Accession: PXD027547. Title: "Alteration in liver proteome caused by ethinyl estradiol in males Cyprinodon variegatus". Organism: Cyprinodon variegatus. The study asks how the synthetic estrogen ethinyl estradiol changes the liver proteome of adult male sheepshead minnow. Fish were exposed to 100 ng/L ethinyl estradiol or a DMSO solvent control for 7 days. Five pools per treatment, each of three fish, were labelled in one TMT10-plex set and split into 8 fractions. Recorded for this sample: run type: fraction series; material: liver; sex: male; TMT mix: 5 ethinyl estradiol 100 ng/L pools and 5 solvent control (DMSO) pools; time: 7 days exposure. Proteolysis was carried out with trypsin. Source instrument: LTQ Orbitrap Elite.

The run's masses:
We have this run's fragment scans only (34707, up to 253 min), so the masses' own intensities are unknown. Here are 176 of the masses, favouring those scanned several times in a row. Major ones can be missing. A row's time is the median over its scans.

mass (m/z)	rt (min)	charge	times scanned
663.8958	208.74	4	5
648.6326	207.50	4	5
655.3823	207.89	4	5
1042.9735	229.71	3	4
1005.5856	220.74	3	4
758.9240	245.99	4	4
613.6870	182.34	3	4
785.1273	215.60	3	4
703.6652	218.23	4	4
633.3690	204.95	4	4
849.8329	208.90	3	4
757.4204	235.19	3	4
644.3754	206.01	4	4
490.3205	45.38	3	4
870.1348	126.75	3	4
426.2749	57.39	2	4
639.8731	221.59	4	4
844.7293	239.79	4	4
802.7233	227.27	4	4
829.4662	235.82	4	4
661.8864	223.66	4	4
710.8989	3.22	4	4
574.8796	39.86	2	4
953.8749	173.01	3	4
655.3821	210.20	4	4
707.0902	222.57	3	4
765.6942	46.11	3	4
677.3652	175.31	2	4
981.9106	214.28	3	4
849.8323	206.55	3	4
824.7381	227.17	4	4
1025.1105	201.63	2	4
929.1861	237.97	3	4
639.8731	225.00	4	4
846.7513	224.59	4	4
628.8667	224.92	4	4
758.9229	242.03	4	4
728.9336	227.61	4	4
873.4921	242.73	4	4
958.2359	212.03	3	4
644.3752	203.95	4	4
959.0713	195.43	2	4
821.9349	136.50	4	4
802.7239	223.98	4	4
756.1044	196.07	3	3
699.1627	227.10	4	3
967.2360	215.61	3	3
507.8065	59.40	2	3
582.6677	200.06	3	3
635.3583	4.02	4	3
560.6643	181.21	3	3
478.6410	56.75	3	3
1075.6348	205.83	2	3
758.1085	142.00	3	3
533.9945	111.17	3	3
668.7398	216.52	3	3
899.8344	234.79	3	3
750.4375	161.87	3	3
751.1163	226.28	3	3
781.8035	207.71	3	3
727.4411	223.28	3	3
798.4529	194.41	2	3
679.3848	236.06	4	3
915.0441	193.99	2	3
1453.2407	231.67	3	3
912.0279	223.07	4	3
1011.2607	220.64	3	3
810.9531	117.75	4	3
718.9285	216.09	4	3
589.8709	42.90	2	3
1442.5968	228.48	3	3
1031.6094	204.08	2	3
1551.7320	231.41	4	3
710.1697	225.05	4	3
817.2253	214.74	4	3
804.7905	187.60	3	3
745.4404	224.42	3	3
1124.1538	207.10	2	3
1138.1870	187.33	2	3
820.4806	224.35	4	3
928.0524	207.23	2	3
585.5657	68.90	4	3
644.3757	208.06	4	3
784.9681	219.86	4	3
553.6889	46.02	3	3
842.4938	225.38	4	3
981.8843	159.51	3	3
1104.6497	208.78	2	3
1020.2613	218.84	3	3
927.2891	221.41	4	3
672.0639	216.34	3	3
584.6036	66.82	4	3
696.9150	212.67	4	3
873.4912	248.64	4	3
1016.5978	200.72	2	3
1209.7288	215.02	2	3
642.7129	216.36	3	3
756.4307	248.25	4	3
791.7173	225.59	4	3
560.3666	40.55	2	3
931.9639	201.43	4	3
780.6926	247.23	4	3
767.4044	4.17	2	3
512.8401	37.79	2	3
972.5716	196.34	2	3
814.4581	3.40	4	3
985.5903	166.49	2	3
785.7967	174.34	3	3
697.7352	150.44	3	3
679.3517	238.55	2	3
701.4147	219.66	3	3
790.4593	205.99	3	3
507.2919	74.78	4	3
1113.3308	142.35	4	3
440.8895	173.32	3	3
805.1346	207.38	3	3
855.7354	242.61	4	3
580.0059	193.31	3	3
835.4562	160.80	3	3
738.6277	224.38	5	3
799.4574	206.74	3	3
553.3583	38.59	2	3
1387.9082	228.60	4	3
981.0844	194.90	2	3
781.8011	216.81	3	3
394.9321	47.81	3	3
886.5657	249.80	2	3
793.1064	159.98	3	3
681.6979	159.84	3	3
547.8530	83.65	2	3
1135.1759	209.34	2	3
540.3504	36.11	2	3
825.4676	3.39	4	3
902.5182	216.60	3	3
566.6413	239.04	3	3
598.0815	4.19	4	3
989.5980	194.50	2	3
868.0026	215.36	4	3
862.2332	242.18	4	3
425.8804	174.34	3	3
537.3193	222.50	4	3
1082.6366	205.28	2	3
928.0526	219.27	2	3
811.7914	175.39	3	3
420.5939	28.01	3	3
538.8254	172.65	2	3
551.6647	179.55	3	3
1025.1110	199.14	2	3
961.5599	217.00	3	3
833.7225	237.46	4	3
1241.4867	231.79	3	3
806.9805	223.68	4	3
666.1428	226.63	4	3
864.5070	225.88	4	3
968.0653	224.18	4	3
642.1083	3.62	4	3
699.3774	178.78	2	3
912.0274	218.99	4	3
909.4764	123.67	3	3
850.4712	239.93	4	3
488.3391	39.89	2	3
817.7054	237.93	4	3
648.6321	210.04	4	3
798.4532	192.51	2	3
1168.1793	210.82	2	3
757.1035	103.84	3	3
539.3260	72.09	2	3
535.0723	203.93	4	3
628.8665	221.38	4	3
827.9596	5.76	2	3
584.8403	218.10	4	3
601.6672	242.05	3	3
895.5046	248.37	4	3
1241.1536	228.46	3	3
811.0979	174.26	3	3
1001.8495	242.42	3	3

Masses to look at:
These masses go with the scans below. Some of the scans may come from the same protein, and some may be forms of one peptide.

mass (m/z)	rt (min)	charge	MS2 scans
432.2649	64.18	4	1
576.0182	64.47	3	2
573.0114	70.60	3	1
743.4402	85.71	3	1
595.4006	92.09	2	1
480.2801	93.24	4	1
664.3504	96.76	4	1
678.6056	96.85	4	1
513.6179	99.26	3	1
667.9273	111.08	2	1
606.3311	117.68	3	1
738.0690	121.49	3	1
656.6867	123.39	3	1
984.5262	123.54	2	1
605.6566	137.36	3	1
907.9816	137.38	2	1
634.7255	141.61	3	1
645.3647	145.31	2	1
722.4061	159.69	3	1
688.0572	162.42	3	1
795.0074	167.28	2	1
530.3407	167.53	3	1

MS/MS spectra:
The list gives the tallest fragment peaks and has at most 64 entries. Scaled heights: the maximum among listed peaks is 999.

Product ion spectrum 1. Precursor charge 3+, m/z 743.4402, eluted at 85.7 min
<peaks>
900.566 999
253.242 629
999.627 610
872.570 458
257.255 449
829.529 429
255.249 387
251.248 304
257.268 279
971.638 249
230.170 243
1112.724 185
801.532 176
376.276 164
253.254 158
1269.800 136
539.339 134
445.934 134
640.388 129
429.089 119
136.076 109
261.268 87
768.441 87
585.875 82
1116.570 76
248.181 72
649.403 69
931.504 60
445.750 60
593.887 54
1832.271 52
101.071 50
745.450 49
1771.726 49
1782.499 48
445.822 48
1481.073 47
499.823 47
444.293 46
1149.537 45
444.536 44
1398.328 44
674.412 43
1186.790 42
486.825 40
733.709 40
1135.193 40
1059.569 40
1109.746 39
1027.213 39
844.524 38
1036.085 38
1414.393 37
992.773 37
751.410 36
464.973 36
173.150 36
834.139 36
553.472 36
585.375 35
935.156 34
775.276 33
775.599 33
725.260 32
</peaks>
Top candidate: (+229.16)-K(+229.16)NQAVIGQYQTYK(+229.16)
Conf.: 0.99
Annotated peaks:
immonium Q	101.071
immonium Y	136.076
intact tag	230.170
y1	376.276
y2	539.339
b7++	585.375
y3	640.388
b8++	649.403
y4-NH3	751.410
y4	768.441
a3	801.532
b3	829.529
a4	872.570
b4	900.566
y5	931.504
a5	971.638
b5	999.627
y6	1059.569
b6	1112.724
y7	1116.570

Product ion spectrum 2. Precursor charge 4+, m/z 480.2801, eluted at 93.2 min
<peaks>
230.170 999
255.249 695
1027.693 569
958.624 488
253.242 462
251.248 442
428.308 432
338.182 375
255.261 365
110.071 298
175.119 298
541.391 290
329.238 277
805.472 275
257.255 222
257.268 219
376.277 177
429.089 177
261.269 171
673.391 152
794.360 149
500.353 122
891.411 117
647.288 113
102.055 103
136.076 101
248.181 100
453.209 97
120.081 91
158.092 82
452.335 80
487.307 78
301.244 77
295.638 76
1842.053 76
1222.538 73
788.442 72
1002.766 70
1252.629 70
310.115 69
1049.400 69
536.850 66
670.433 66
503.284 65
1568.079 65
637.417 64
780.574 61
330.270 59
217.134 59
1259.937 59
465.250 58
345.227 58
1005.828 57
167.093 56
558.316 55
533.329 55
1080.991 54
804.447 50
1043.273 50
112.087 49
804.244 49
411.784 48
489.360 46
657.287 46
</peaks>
Top candidate: (+229.16)-VVLEK(+229.16)PFGHDYR
Conf.: 0.99
Annotated peaks:
immonium E	102.055
immonium H	110.071
immonium R-NH3	112.087
immonium F	120.081
immonium Y	136.076
y1-NH3	158.092
y1	175.119
intact tag	230.170
y4++	295.638
a1	301.244
int(GHD)	310.115
b1	329.238
y2	338.182
b2	428.308
y3	453.209
b3	541.391
y5	647.288
b4	670.433
y6	794.360
y7	891.411
b5	1027.693

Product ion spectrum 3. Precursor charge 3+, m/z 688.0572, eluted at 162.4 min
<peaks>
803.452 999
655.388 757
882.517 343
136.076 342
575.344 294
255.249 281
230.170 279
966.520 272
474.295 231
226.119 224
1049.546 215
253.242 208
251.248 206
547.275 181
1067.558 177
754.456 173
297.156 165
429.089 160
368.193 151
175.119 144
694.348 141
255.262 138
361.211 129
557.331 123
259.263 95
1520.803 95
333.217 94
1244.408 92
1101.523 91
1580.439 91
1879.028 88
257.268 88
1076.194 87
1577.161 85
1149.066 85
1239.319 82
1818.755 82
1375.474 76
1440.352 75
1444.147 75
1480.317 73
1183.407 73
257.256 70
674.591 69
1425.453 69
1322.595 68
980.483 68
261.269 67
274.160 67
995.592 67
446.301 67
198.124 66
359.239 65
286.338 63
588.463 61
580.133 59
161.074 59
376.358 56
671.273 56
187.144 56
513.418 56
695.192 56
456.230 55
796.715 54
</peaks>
Top candidate: (+229.16)-MITLDYTIQVPQAALR
Conf.: 0.99
Annotated peaks:
immonium Y	136.076
y1	175.119
int(PQ-CO)	198.124
int(PQ)	226.119
intact tag	230.170
int(PQA)	297.156
a1	333.217
y3	359.239
b1	361.211
int(PQAA)	368.193
a2	446.301
b2	474.295
b3-H2O	557.331
b3	575.344
y6	655.388
y7	754.456
b5	803.452
y8	882.517
b6	966.520
y9	995.592
b7-H2O	1049.546
b7	1067.558

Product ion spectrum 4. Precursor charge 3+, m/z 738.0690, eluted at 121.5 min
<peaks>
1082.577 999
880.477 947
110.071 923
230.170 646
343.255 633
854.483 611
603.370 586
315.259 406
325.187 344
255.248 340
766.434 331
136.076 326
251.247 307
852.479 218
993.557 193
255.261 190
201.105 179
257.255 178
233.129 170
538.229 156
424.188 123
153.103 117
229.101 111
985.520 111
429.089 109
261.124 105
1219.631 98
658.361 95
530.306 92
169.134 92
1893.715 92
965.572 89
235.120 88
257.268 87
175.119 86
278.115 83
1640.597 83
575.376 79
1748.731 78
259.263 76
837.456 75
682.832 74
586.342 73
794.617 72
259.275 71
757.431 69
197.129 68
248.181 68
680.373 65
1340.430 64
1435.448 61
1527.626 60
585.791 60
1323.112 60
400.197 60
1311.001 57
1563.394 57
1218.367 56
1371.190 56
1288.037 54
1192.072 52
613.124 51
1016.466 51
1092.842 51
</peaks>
Top candidate: (+229.16)-IPYYNIHPMPVQLNQR
Conf.: 0.99
Annotated peaks:
immonium H	110.071
immonium Y	136.076
int(PV-CO)	169.134
y1	175.119
int(PV)	197.129
int(PM-CO)	201.105
int(PM)	229.101
intact tag	230.170
int(PY-CO)	233.129
int(HP)	235.120
int(PY)	261.124
int(YN)	278.115
a1	315.259
int(PVQ)	325.187
b1	343.255
y3-NH3	400.197
int(PYY)	424.188
y4	530.306
int(PYYN)	538.229
a3	575.376
b3	603.370
y5	658.361
int(PVQLNQ)	680.373
y6	757.431
b4	766.434
y7-NH3	837.456
a5	852.479
y7	854.483
b5	880.477
y8	985.520
b6	993.557
y9	1082.577
y10	1219.631

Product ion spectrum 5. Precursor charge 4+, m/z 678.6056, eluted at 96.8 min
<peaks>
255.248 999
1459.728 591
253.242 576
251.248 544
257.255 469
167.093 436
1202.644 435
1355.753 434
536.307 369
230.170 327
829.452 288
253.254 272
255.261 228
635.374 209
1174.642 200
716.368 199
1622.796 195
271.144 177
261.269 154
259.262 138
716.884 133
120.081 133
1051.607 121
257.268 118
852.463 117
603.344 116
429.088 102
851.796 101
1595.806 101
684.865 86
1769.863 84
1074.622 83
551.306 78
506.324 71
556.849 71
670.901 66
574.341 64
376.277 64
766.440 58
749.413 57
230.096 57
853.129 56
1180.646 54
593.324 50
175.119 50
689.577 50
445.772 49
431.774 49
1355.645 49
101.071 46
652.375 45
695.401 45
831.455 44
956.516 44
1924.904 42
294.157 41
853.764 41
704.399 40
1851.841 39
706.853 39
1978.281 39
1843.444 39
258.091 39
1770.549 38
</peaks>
Top candidate: (+229.16)-AYRPGQAQTPC(+57.02)YFIH(+57.02)VC(+57.02)K(+229.16)
Conf.: 0.90
Annotated peaks:
immonium Q	101.071
immonium F	120.081
intact tag	230.170
y1	376.277
y2	536.307
b8++	551.306
b3-NH3	603.344
y3	635.374
y8++	706.853
y4	829.452
b7-NH3	956.516
b9	1202.644
b11	1459.728
b12	1622.796
b13	1769.863

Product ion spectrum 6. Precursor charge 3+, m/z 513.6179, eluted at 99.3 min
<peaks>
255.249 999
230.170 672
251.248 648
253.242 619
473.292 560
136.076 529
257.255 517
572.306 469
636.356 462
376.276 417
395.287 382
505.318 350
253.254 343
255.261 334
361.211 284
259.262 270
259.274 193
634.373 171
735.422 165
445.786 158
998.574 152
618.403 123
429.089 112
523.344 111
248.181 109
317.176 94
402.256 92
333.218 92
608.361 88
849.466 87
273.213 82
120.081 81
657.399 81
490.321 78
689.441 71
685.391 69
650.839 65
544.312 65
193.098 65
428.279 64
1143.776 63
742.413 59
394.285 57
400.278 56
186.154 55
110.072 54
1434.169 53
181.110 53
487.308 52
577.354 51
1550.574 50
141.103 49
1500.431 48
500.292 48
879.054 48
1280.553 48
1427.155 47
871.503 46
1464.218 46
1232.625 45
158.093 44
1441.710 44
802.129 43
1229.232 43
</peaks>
Top candidate: (+229.16)-MPNIGYGSNK(+229.16)
Conf.: 0.99
Annotated peaks:
immonium Y	136.076
intact tag	230.170
a1	333.218
b1	361.211
y1	376.276
y2-NH3	473.292
y2	490.321
a3	544.312
b3	572.306
y3	577.354
y4	634.373
a4	657.399
b4	685.391
b5	742.413

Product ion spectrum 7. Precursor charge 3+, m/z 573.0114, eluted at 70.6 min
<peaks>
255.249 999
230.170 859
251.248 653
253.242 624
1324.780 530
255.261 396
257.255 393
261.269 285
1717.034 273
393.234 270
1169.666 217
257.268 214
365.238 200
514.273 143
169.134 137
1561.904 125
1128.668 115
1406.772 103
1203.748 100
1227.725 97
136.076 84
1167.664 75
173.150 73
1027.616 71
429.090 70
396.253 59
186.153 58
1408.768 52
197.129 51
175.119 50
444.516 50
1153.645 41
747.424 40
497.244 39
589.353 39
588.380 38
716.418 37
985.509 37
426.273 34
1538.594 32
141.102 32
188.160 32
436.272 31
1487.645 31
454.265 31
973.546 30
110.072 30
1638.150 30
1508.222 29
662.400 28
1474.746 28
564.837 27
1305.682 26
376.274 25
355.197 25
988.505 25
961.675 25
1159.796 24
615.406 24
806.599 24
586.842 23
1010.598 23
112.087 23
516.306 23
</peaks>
Top candidate: (+229.16)-YPVTGVK(+229.16)PANGR
Conf.: 0.99
Annotated peaks:
immonium R-NH3	112.087
immonium Y	136.076
y1	175.119
intact tag	230.170
int(PVTG)	355.197
a1	365.238
b1	393.234
y6++	436.272
int(PVTGV)	454.265
y5-NH3	497.244
y5	514.273
y9++	564.837
b3	589.353
int(TGVK(+229.16))	615.406
b5	747.424
y8-NH3	1010.598
y8	1027.616
y9	1128.668
b7	1203.748
y10	1227.725
y11	1324.780

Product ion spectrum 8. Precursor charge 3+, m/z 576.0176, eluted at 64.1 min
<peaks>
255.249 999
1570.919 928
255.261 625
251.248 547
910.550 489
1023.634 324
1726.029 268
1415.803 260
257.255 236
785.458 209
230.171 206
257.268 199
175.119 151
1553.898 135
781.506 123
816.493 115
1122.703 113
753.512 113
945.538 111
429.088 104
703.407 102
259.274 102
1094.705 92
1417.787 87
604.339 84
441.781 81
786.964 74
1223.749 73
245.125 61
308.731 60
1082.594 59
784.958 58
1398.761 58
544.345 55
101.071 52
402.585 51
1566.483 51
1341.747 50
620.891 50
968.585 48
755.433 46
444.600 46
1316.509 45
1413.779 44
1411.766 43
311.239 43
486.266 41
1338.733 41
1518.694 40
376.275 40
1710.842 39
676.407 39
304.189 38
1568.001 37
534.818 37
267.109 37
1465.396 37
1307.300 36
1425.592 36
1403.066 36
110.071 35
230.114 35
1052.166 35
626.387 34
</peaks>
Top candidate: (+229.16)-GK(+229.16)HELVTQLSR
Conf.: 0.99
Annotated peaks:
immonium Q	101.071
immonium H	110.071
y1	175.119
intact tag	230.171
y2-NH3	245.125
y4-NH3	486.266
y5	604.339
b8++	676.407
y6	703.407
a3	753.512
b3	781.506
y7	816.493
b4	910.550
y8	945.538
b5	1023.634
y9	1082.594
a6	1094.705
b6	1122.703
b7	1223.749
precursor	1726.029

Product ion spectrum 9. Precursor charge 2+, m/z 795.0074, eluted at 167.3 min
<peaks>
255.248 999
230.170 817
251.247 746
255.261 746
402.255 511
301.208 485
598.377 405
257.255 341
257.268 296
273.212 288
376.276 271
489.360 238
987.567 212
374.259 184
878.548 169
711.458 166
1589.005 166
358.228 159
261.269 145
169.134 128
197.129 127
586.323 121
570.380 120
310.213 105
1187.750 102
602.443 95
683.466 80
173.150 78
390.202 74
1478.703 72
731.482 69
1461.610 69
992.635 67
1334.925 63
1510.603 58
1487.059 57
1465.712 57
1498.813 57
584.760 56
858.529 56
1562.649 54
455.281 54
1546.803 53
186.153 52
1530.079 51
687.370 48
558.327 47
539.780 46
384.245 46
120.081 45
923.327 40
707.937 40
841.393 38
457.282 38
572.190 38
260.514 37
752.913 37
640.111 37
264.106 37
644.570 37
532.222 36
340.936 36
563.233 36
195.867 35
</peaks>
Top candidate: (+229.16)-ATPVLFEILK(+229.16)
Conf.: 0.99
Annotated peaks:
immonium F	120.081
intact tag	230.170
a1	273.212
b1	301.208
int(PVL)	310.213
a2	374.259
y1	376.276
b2-H2O	384.245
int(LFE)	390.202
b2	402.255
int(PVLF)	457.282
y2	489.360
a4	570.380
int(PVLFE)	586.323
b4	598.377
y3	602.443
a5	683.466
b5	711.458
y4	731.482
b6	858.529
y5	878.548
b7	987.567
y8	1187.750
precursor	1589.005

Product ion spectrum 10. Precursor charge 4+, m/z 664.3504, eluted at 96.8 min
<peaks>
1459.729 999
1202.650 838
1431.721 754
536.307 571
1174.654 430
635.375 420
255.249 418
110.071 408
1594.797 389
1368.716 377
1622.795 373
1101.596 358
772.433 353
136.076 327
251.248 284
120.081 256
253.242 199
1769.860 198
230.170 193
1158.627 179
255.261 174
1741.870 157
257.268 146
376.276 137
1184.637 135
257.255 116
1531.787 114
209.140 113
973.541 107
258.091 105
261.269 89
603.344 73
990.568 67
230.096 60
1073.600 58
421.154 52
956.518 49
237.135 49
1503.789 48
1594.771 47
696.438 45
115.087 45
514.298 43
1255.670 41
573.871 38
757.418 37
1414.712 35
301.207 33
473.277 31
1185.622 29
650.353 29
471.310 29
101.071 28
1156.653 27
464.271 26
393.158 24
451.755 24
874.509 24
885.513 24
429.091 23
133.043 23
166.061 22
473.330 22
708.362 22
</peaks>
Relative to scan 5, the neutral mass is about 57.02 Da lighter. Recurring here: that scan's b9, b11, b12, b13, y1, y2 and y3. Moved by the same mass: that scan's y4 to 772.433.
Top candidate: (+229.16)-AYRPGQAQTPC(+57.02)YFIHVC(+57.02)K(+229.16)
Conf.: 0.99
Annotated peaks:
immonium Q	101.071
immonium H	110.071
immonium F	120.081
immonium C(cam)	133.043
immonium Y	136.076
int(HV-CO)	209.140
int(PC(+57.02)-CO)	230.096
intact tag	230.170
int(HV)	237.135
int(PC(+57.02))	258.091
b1	301.207
y1	376.276
int(PC(+57.02)Y)	421.154
b6++	451.755
b2	464.271
y2	536.307
b3-NH3	603.344
y3	635.375
b10++	650.353
b5-NH3	757.418
y4	772.433
y5	885.513
b7-NH3	956.518
b7	973.541
a8	1073.600
b8	1101.596
a9	1174.654
b9-H2O	1184.637
b9-NH3	1185.622
b9	1202.650
b11	1459.729
a12	1594.797
b12	1622.795
a13	1741.870
b13	1769.860

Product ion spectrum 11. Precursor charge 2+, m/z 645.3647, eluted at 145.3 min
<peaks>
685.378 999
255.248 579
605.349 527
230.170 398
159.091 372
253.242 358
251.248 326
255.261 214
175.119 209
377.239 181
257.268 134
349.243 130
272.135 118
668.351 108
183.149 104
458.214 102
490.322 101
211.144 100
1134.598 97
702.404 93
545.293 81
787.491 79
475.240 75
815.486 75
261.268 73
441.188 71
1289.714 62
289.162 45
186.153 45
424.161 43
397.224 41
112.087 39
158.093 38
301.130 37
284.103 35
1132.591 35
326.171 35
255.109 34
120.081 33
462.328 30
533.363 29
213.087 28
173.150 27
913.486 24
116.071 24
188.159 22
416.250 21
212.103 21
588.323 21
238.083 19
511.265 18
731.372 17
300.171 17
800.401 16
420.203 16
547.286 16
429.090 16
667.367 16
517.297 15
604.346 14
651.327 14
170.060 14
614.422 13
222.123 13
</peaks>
Top candidate: (+229.16)-FLDPIWNR
Conf.: 0.99
Annotated peaks:
immonium R-NH3	112.087
immonium F	120.081
y1-NH3	158.093
immonium W	159.091
y1	175.119
int(PI-CO)	183.149
int(PI)	211.144
int(DP)	213.087
intact tag	230.170
y2-NH3	272.135
y2	289.162
int(IW)	300.171
int(WN)	301.130
int(LDP)	326.171
a1	349.243
b1	377.239
int(PIW)	397.224
y3-NH3	458.214
a2	462.328
y3	475.240
b2	490.322
int(PIWN)	511.265
y4	588.323
b3	605.349
y5-NH3	668.351
y5	685.378
b4	702.404
a5	787.491
y6	800.401
b5	815.486
y7	913.486
precursor	1289.714

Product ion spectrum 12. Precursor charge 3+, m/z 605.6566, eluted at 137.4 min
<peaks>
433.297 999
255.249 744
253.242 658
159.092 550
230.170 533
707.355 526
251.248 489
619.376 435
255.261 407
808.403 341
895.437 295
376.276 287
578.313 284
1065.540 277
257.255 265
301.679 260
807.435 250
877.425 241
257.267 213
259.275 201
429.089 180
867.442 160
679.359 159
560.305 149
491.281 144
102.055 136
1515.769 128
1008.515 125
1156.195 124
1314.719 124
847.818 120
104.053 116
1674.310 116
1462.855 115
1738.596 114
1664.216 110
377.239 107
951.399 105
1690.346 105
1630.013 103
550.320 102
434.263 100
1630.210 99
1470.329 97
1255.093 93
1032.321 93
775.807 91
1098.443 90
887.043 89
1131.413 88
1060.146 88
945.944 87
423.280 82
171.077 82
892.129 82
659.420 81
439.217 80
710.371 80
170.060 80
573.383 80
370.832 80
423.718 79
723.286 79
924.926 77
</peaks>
Top candidate: (+229.16)-FGGSETSLGMWGK(+229.16)
Conf.: 0.99
Annotated peaks:
immonium E	102.055
immonium M	104.053
immonium W	159.092
intact tag	230.170
y3-NH3++	301.679
y1	376.276
b1	377.239
y2	433.297
b2	434.263
b3	491.281
a4	550.320
b4-H2O	560.305
b4	578.313
y3	619.376
a5	679.359
b5	707.355
y5	807.435
b6	808.403
a7	867.442
b7-H2O	877.425
b7	895.437
b8	1008.515
b9	1065.540

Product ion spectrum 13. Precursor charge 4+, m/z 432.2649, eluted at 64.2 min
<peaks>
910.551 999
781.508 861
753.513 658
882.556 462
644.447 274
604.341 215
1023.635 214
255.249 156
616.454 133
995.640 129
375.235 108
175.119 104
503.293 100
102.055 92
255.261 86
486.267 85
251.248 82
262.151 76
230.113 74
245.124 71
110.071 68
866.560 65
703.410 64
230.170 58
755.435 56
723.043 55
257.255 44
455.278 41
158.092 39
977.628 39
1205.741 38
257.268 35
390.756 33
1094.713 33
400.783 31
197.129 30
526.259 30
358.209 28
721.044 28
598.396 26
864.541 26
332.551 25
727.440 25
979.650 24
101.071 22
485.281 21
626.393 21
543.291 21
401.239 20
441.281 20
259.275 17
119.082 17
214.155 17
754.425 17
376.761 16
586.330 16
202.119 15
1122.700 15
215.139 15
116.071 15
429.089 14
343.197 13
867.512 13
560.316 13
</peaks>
The same neutral mass as scan 8, in a different charge state and at about the same time. The peaks in common include scan 8's b3, b4, b5, b6, y1, y5 and y6.
Top candidate: (+229.16)-GK(+229.16)HELVTQLSR
Conf.: 0.99
Annotated peaks:
immonium Q	101.071
immonium E	102.055
immonium H	110.071
y1-NH3	158.092
y1	175.119
int(TQ-CO)	202.119
int(TQ)	230.113
intact tag	230.170
y2-NH3	245.124
y2	262.151
int(TQL)	343.197
y3-NH3	358.209
y3	375.235
y4-H2O	485.281
y4-NH3	486.267
y4	503.293
y5-H2O	586.330
y5	604.341
a2	616.454
b2	644.447
y6	703.410
a3	753.513
b3	781.508
a4	882.556
b4	910.551
a5	995.640
b5	1023.635
a6	1094.713
b6	1122.700
b7-H2O	1205.741

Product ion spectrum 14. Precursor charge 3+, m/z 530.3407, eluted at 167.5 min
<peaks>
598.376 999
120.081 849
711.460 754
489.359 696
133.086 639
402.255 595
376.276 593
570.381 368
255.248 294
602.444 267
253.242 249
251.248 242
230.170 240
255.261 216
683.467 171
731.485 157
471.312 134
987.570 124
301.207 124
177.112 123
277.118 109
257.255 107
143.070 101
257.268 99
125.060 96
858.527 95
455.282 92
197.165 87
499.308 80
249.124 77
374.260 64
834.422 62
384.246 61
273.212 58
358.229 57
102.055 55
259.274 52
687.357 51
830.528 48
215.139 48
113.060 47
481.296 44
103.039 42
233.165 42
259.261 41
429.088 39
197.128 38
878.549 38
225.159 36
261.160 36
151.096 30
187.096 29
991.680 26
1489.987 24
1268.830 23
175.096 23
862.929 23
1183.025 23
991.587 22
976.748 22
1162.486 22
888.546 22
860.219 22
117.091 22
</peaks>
Same neutral mass as scan 9, in a different charge state and at about the same time. Recurring here: scan 9's b5, b6, b7, y1, y2, y3, y4 and y5.
Top candidate: (+229.16)-ATPVLFEILK(+229.16)
Conf.: 0.99
Annotated peaks:
immonium E	102.055
immonium F	120.081
int(PV)	197.128
intact tag	230.170
int(LF-CO)	233.165
int(FE-CO)	249.124
int(LF)	261.160
a1	273.212
int(FE)	277.118
b1	301.207
a2	374.260
y1	376.276
b2-H2O	384.246
b2	402.255
a3	471.312
b3-H2O	481.296
y2	489.359
b3	499.308
a4	570.381
b4	598.376
y3	602.444
a5	683.467
b5	711.460
y4	731.485
a6	830.528
b6	858.527
y5	878.549
b7	987.570

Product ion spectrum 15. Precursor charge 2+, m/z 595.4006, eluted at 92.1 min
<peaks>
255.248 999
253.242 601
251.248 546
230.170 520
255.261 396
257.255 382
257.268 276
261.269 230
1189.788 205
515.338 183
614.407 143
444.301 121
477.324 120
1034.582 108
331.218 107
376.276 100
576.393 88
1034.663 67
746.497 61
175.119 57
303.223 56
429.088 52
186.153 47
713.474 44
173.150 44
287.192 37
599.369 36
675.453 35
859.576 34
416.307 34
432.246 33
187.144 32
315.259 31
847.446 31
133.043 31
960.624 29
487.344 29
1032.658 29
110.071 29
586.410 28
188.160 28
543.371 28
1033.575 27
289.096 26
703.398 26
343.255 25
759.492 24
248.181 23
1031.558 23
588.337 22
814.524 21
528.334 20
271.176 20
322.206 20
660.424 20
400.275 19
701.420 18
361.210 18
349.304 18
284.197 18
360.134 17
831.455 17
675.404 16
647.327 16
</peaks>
Top candidate: (+229.16)-TLAVVTK(+229.16)
Conf.: 0.98
Annotated peaks:
intact tag	230.170
a1	303.223
b1	331.218
y1	376.276
a2	416.307
b2	444.301
y2	477.324
a3	487.344
b3	515.338
y3	576.393
a4	586.410
b4	614.407
y4	675.453
b5	713.474
y5	746.497
b6	814.524
y6	859.576
precursor	1189.788

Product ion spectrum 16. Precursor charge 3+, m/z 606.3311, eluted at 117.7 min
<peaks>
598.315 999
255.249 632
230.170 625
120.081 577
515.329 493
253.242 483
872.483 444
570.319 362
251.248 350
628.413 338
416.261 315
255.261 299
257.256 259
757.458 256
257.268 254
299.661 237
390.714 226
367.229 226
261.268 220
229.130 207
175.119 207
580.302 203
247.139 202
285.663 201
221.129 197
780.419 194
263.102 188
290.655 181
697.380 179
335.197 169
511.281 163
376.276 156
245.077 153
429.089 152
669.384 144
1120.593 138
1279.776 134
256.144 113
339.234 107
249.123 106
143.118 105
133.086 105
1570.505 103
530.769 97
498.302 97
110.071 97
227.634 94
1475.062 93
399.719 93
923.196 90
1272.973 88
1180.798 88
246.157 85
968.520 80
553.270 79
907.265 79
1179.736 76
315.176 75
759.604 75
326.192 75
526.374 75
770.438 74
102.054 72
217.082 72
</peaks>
Top candidate: (+229.16)-HSGSVTFDEIVGIAR
Conf.: 0.99
Annotated peaks:
immonium E	102.054
immonium H	110.071
immonium F	120.081
y1	175.119
int(DE-CO)	217.082
int(TF-CO)	221.129
b2++	227.634
y2-NH3	229.130
intact tag	230.170
int(DE)	245.077
y2	246.157
b3-H2O++	247.139
int(TF)	249.123
b3++	256.144
int(FD)	263.102
b4-H2O++	290.655
b4++	299.661
a1	339.234
b1	367.229
b6-H2O++	390.714
b6++	399.719
y4	416.261
y5-NH3	498.302
b3	511.281
y5	515.329
b8++	530.769
a4	570.319
b4-H2O	580.302
b4	598.315
y6	628.413
a5	669.384
b5	697.380
y7	757.458
b6-H2O	780.419
y8	872.483
y10	1120.593

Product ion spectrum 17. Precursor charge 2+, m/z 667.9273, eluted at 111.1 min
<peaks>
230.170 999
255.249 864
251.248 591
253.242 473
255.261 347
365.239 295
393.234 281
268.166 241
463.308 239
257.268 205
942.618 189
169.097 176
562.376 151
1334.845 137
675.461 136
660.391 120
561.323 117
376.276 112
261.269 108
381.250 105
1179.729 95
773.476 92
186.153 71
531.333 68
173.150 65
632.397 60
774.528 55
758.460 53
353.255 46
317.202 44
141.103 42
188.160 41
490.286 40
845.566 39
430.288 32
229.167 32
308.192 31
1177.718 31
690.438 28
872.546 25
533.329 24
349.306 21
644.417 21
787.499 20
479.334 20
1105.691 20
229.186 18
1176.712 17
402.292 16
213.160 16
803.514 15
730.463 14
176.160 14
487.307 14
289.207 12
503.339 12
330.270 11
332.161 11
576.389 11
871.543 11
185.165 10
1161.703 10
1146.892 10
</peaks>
Top candidate: (+229.16)-YPAVLVSK(+229.16)
Conf.: 0.99
Annotated peaks:
intact tag	230.170
int(PAV)	268.166
a1	365.239
y1	376.276
int(PAVL)	381.250
b1	393.234
y2	463.308
b2	490.286
a3	533.329
b3	561.323
y3	562.376
a4	632.397
b4	660.391
y4	675.461
b5	773.476
y5	774.528
y6	845.566
b6	872.546
y7	942.618
precursor	1334.845
Further peaks fit a co-eluting peptide: (+229.16)-SLTINISK(+229.16)/2 at m/z 667.43, with b2 430.288, b3 531.333, y3 576.389, b4 644.417, y4 690.438, b5 758.460, y5 803.514, b6 871.543

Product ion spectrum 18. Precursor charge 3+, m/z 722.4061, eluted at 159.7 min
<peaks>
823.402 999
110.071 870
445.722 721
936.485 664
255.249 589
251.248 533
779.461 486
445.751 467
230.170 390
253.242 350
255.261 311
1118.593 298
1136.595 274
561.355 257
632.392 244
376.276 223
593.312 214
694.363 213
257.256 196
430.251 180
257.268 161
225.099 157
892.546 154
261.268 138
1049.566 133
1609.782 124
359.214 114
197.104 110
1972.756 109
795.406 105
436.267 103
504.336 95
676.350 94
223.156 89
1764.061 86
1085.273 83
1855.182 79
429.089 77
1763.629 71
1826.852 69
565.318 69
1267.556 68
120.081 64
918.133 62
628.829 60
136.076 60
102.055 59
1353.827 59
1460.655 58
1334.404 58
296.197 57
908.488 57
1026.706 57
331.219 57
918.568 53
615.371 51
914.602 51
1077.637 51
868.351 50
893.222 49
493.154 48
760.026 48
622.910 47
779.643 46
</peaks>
Top candidate: (+229.16)-EAYTELISHIFAGQK(+229.16)
Conf.: 0.99
Annotated peaks:
immonium E	102.055
immonium H	110.071
immonium F	120.081
immonium Y	136.076
int(SH-CO)	197.104
int(SH)	225.099
intact tag	230.170
a1	331.219
b1	359.214
y1	376.276
b2	430.251
y2	504.336
y3	561.355
a3	565.318
b3	593.312
y9++	615.371
y4	632.392
b4-H2O	676.350
b4	694.363
y5	779.461
a5	795.406
b5	823.402
y6	892.546
a6	908.488
b6	936.485
b7	1049.566
b8-H2O	1118.593
b8	1136.595

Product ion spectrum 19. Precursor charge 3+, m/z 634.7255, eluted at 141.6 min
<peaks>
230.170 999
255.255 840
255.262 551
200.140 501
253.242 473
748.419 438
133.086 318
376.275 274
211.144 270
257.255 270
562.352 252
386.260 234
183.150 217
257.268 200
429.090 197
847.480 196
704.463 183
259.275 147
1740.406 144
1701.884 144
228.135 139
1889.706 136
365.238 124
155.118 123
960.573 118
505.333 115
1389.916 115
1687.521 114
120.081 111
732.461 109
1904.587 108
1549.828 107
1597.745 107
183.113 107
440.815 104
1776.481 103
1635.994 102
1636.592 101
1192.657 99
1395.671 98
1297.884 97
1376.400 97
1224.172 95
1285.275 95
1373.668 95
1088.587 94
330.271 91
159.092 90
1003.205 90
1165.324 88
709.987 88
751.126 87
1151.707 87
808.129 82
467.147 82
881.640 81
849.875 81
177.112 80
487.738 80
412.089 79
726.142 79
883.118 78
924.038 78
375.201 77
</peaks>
Top candidate: NLFK(+229.16)PLIVGEWK(+229.16)
Conf.: 0.99
Annotated peaks:
immonium F	120.081
immonium W	159.092
a2	200.140
b2	228.135
intact tag	230.170
b3	375.201
y1	376.275
y2	562.352
a4	704.463
b4	732.461
y4	748.419
y5	847.480
y6	960.573

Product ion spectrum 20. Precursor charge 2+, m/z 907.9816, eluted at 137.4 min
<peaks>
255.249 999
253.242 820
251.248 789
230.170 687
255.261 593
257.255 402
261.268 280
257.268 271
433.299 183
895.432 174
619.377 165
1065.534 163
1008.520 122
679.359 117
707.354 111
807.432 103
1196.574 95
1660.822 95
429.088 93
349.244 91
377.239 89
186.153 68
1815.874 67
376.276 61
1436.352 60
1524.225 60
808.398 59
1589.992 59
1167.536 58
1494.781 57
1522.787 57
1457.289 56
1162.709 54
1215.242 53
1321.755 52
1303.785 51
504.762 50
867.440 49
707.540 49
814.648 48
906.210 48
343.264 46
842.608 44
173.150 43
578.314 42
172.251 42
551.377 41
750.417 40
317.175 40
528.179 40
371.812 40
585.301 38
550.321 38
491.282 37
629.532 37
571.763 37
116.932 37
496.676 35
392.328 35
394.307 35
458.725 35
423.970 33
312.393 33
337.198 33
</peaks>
The same neutral mass as scan 12, at another charge and at about the same time. Shared peaks include scan 12's b6, b7, b8, b9, y1, y2, y3 and y5.
Top candidate: (+229.16)-FGGSETSLGMWGK(+229.16)
Conf.: 0.99
Annotated peaks:
intact tag	230.170
a1	349.244
y1	376.276
b1	377.239
y2	433.299
b3	491.282
a4	550.321
b4	578.314
y3	619.377
a5	679.359
b5	707.354
y4	750.417
y5	807.432
b6	808.398
a7	867.440
b7	895.432
b8	1008.520
b9	1065.534
b10	1196.574

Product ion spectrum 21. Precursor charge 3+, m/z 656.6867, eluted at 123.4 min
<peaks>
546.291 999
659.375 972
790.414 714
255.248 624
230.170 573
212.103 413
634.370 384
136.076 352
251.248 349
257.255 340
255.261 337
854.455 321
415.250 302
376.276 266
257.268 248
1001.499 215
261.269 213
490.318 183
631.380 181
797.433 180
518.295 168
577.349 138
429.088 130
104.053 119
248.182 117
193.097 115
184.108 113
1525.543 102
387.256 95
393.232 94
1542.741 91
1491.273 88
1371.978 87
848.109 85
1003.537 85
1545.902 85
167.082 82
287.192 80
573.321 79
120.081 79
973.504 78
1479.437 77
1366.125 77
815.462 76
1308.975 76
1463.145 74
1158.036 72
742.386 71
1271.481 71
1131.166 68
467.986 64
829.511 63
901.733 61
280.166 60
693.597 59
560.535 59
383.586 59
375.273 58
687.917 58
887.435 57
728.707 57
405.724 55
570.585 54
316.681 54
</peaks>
Relative to scan 6, the neutral mass is about 429.21 Da heavier. The peaks in common include scan 6's y1, y2, y3 and y4. Moved by the same mass: scan 6's b1 to 790.414 (b5 here).
Top candidate: (+229.16)-GQMLMPNIGYGSNK(+229.16)
Conf.: 0.99
Annotated peaks:
immonium M	104.053
immonium Y	136.076
int(PN-CO)	184.108
int(PN)	212.103
intact tag	230.170
b1	287.192
y1	376.276
a2	387.256
b2	415.250
y2	490.318
a3	518.295
b3	546.291
y3	577.349
a4	631.380
y4	634.370
b4	659.375
b5	790.414
y5	797.433
y6	854.455

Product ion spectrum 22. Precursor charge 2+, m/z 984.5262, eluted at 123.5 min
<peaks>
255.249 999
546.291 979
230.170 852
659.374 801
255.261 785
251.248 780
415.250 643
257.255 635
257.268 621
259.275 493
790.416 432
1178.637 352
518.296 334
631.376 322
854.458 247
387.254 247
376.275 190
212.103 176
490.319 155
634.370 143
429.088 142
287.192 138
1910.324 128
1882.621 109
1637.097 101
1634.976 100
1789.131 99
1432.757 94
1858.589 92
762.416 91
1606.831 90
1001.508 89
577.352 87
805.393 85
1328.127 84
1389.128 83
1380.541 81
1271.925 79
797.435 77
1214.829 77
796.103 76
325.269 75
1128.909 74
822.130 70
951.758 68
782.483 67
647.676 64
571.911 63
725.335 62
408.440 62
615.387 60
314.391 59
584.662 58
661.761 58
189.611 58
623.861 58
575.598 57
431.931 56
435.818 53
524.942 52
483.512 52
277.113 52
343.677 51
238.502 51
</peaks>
The same neutral mass as scan 21, in a different charge state and at about the same time. The peaks in common include that scan's b4, b5, y1, y2, y3, y4, y5 and y6.
Top candidate: (+229.16)-GQMLMPNIGYGSNK(+229.16)
Conf.: 0.99
Annotated peaks:
intact tag	230.170
b1	287.192
y1	376.275
a2	387.254
b2	415.250
y2	490.319
a3	518.296
b3	546.291
y3	577.352
a4	631.376
y4	634.370
b4	659.374
a5	762.416
b5	790.416
y5	797.435
y6	854.458
b7	1001.508
y9	1178.637

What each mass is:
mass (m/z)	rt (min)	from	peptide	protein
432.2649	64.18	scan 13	(+229.16)-GK(+229.16)HELVTQLSR	Hexose-6-phosphate dehydrogenase (glucose 1-dehydrogenase) (A0A3Q2CHZ9)
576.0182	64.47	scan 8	(+229.16)-GK(+229.16)HELVTQLSR	Hexose-6-phosphate dehydrogenase (glucose 1-dehydrogenase) (A0A3Q2CHZ9)
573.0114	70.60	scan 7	(+229.16)-YPVTGVK(+229.16)PANGR	Hexose-6-phosphate dehydrogenase (glucose 1-dehydrogenase) (A0A3Q2CHZ9)
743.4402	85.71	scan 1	(+229.16)-K(+229.16)NQAVIGQYQTYK(+229.16)	Hexose-6-phosphate dehydrogenase (glucose 1-dehydrogenase) (A0A3Q2CHZ9)
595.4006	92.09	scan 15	(+229.16)-TLAVVTK(+229.16)	Dynamin-1-like protein (A0A3Q2DFN6)
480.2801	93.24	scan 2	(+229.16)-VVLEK(+229.16)PFGHDYR	Hexose-6-phosphate dehydrogenase (glucose 1-dehydrogenase) (A0A3Q2CHZ9)
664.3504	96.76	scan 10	(+229.16)-AYRPGQAQTPC(+57.02)YFIHVC(+57.02)K(+229.16)	Glycine N-methyltransferase (A0A3Q2CRK8)
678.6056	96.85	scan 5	(+229.16)-AYRPGQAQTPC(+57.02)YFIH(+57.02)VC(+57.02)K(+229.16)	Glycine N-methyltransferase (A0A3Q2CRK8)
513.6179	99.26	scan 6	(+229.16)-MPNIGYGSNK(+229.16)	60S ribosomal protein L32 (A0A3Q2CX18)
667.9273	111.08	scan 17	(+229.16)-YPAVLVSK(+229.16)	Hexose-6-phosphate dehydrogenase (glucose 1-dehydrogenase) (A0A3Q2CHZ9)
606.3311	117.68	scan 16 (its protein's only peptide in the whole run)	(+229.16)-HSGSVTFDEIVGIAR	Large ribosomal subunit protein uL11 (A0A3Q2EJW1) (rests on one peptide)
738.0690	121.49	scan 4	(+229.16)-IPYYNIHPMPVQLNQR	Hexose-6-phosphate dehydrogenase (glucose 1-dehydrogenase) (A0A3Q2CHZ9)
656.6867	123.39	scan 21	(+229.16)-GQMLMPNIGYGSNK(+229.16)	60S ribosomal protein L32 (A0A3Q2CX18)
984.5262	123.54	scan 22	(+229.16)-GQMLMPNIGYGSNK(+229.16)	60S ribosomal protein L32 (A0A3Q2CX18)
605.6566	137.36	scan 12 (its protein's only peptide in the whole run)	(+229.16)-FGGSETSLGMWGK(+229.16)	Glucosidase 2 subunit beta (A0A3Q2E7R0) (rests on one peptide)
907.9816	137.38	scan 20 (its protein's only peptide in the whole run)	(+229.16)-FGGSETSLGMWGK(+229.16)	Glucosidase 2 subunit beta (A0A3Q2E7R0) (rests on one peptide)
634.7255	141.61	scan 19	NLFK(+229.16)PLIVGEWK(+229.16)	Hexose-6-phosphate dehydrogenase (glucose 1-dehydrogenase) (A0A3Q2CHZ9)
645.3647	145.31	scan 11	(+229.16)-FLDPIWNR	Hexose-6-phosphate dehydrogenase (glucose 1-dehydrogenase) (A0A3Q2CHZ9)
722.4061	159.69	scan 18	(+229.16)-EAYTELISHIFAGQK(+229.16)	Hexose-6-phosphate dehydrogenase (glucose 1-dehydrogenase) (A0A3Q2CHZ9)
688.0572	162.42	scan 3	(+229.16)-MITLDYTIQVPQAALR	Glycine N-methyltransferase (A0A3Q2CRK8)
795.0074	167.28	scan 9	(+229.16)-ATPVLFEILK(+229.16)	Hexose-6-phosphate dehydrogenase (glucose 1-dehydrogenase) (A0A3Q2CHZ9)
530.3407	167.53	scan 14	(+229.16)-ATPVLFEILK(+229.16)	Hexose-6-phosphate dehydrogenase (glucose 1-dehydrogenase) (A0A3Q2CHZ9)

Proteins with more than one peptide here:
- Scans 1, 2, 4, 7, 8, 9, 11, 13, 14, 17, 18 and 19: 10 peptides of Hexose-6-phosphate dehydrogenase (glucose 1-dehydrogenase) (A0A3Q2CHZ9). These scans cover residues 78-87, 175-186, 229-236, 310-322, 409-428, 456-470, 645-660, 749-759 and 767-778 of its 790 residues.
- Scans 3, 5 and 10: 2 peptides of Glycine N-methyltransferase (A0A3Q2CRK8). These scans cover residues 218-233 and 275-292 of its 295 residues.
- Scans 6, 21 and 22: 2 peptides of 60S ribosomal protein L32 (A0A3Q2CX18). These scans cover residues 51-64 of its 135 residues.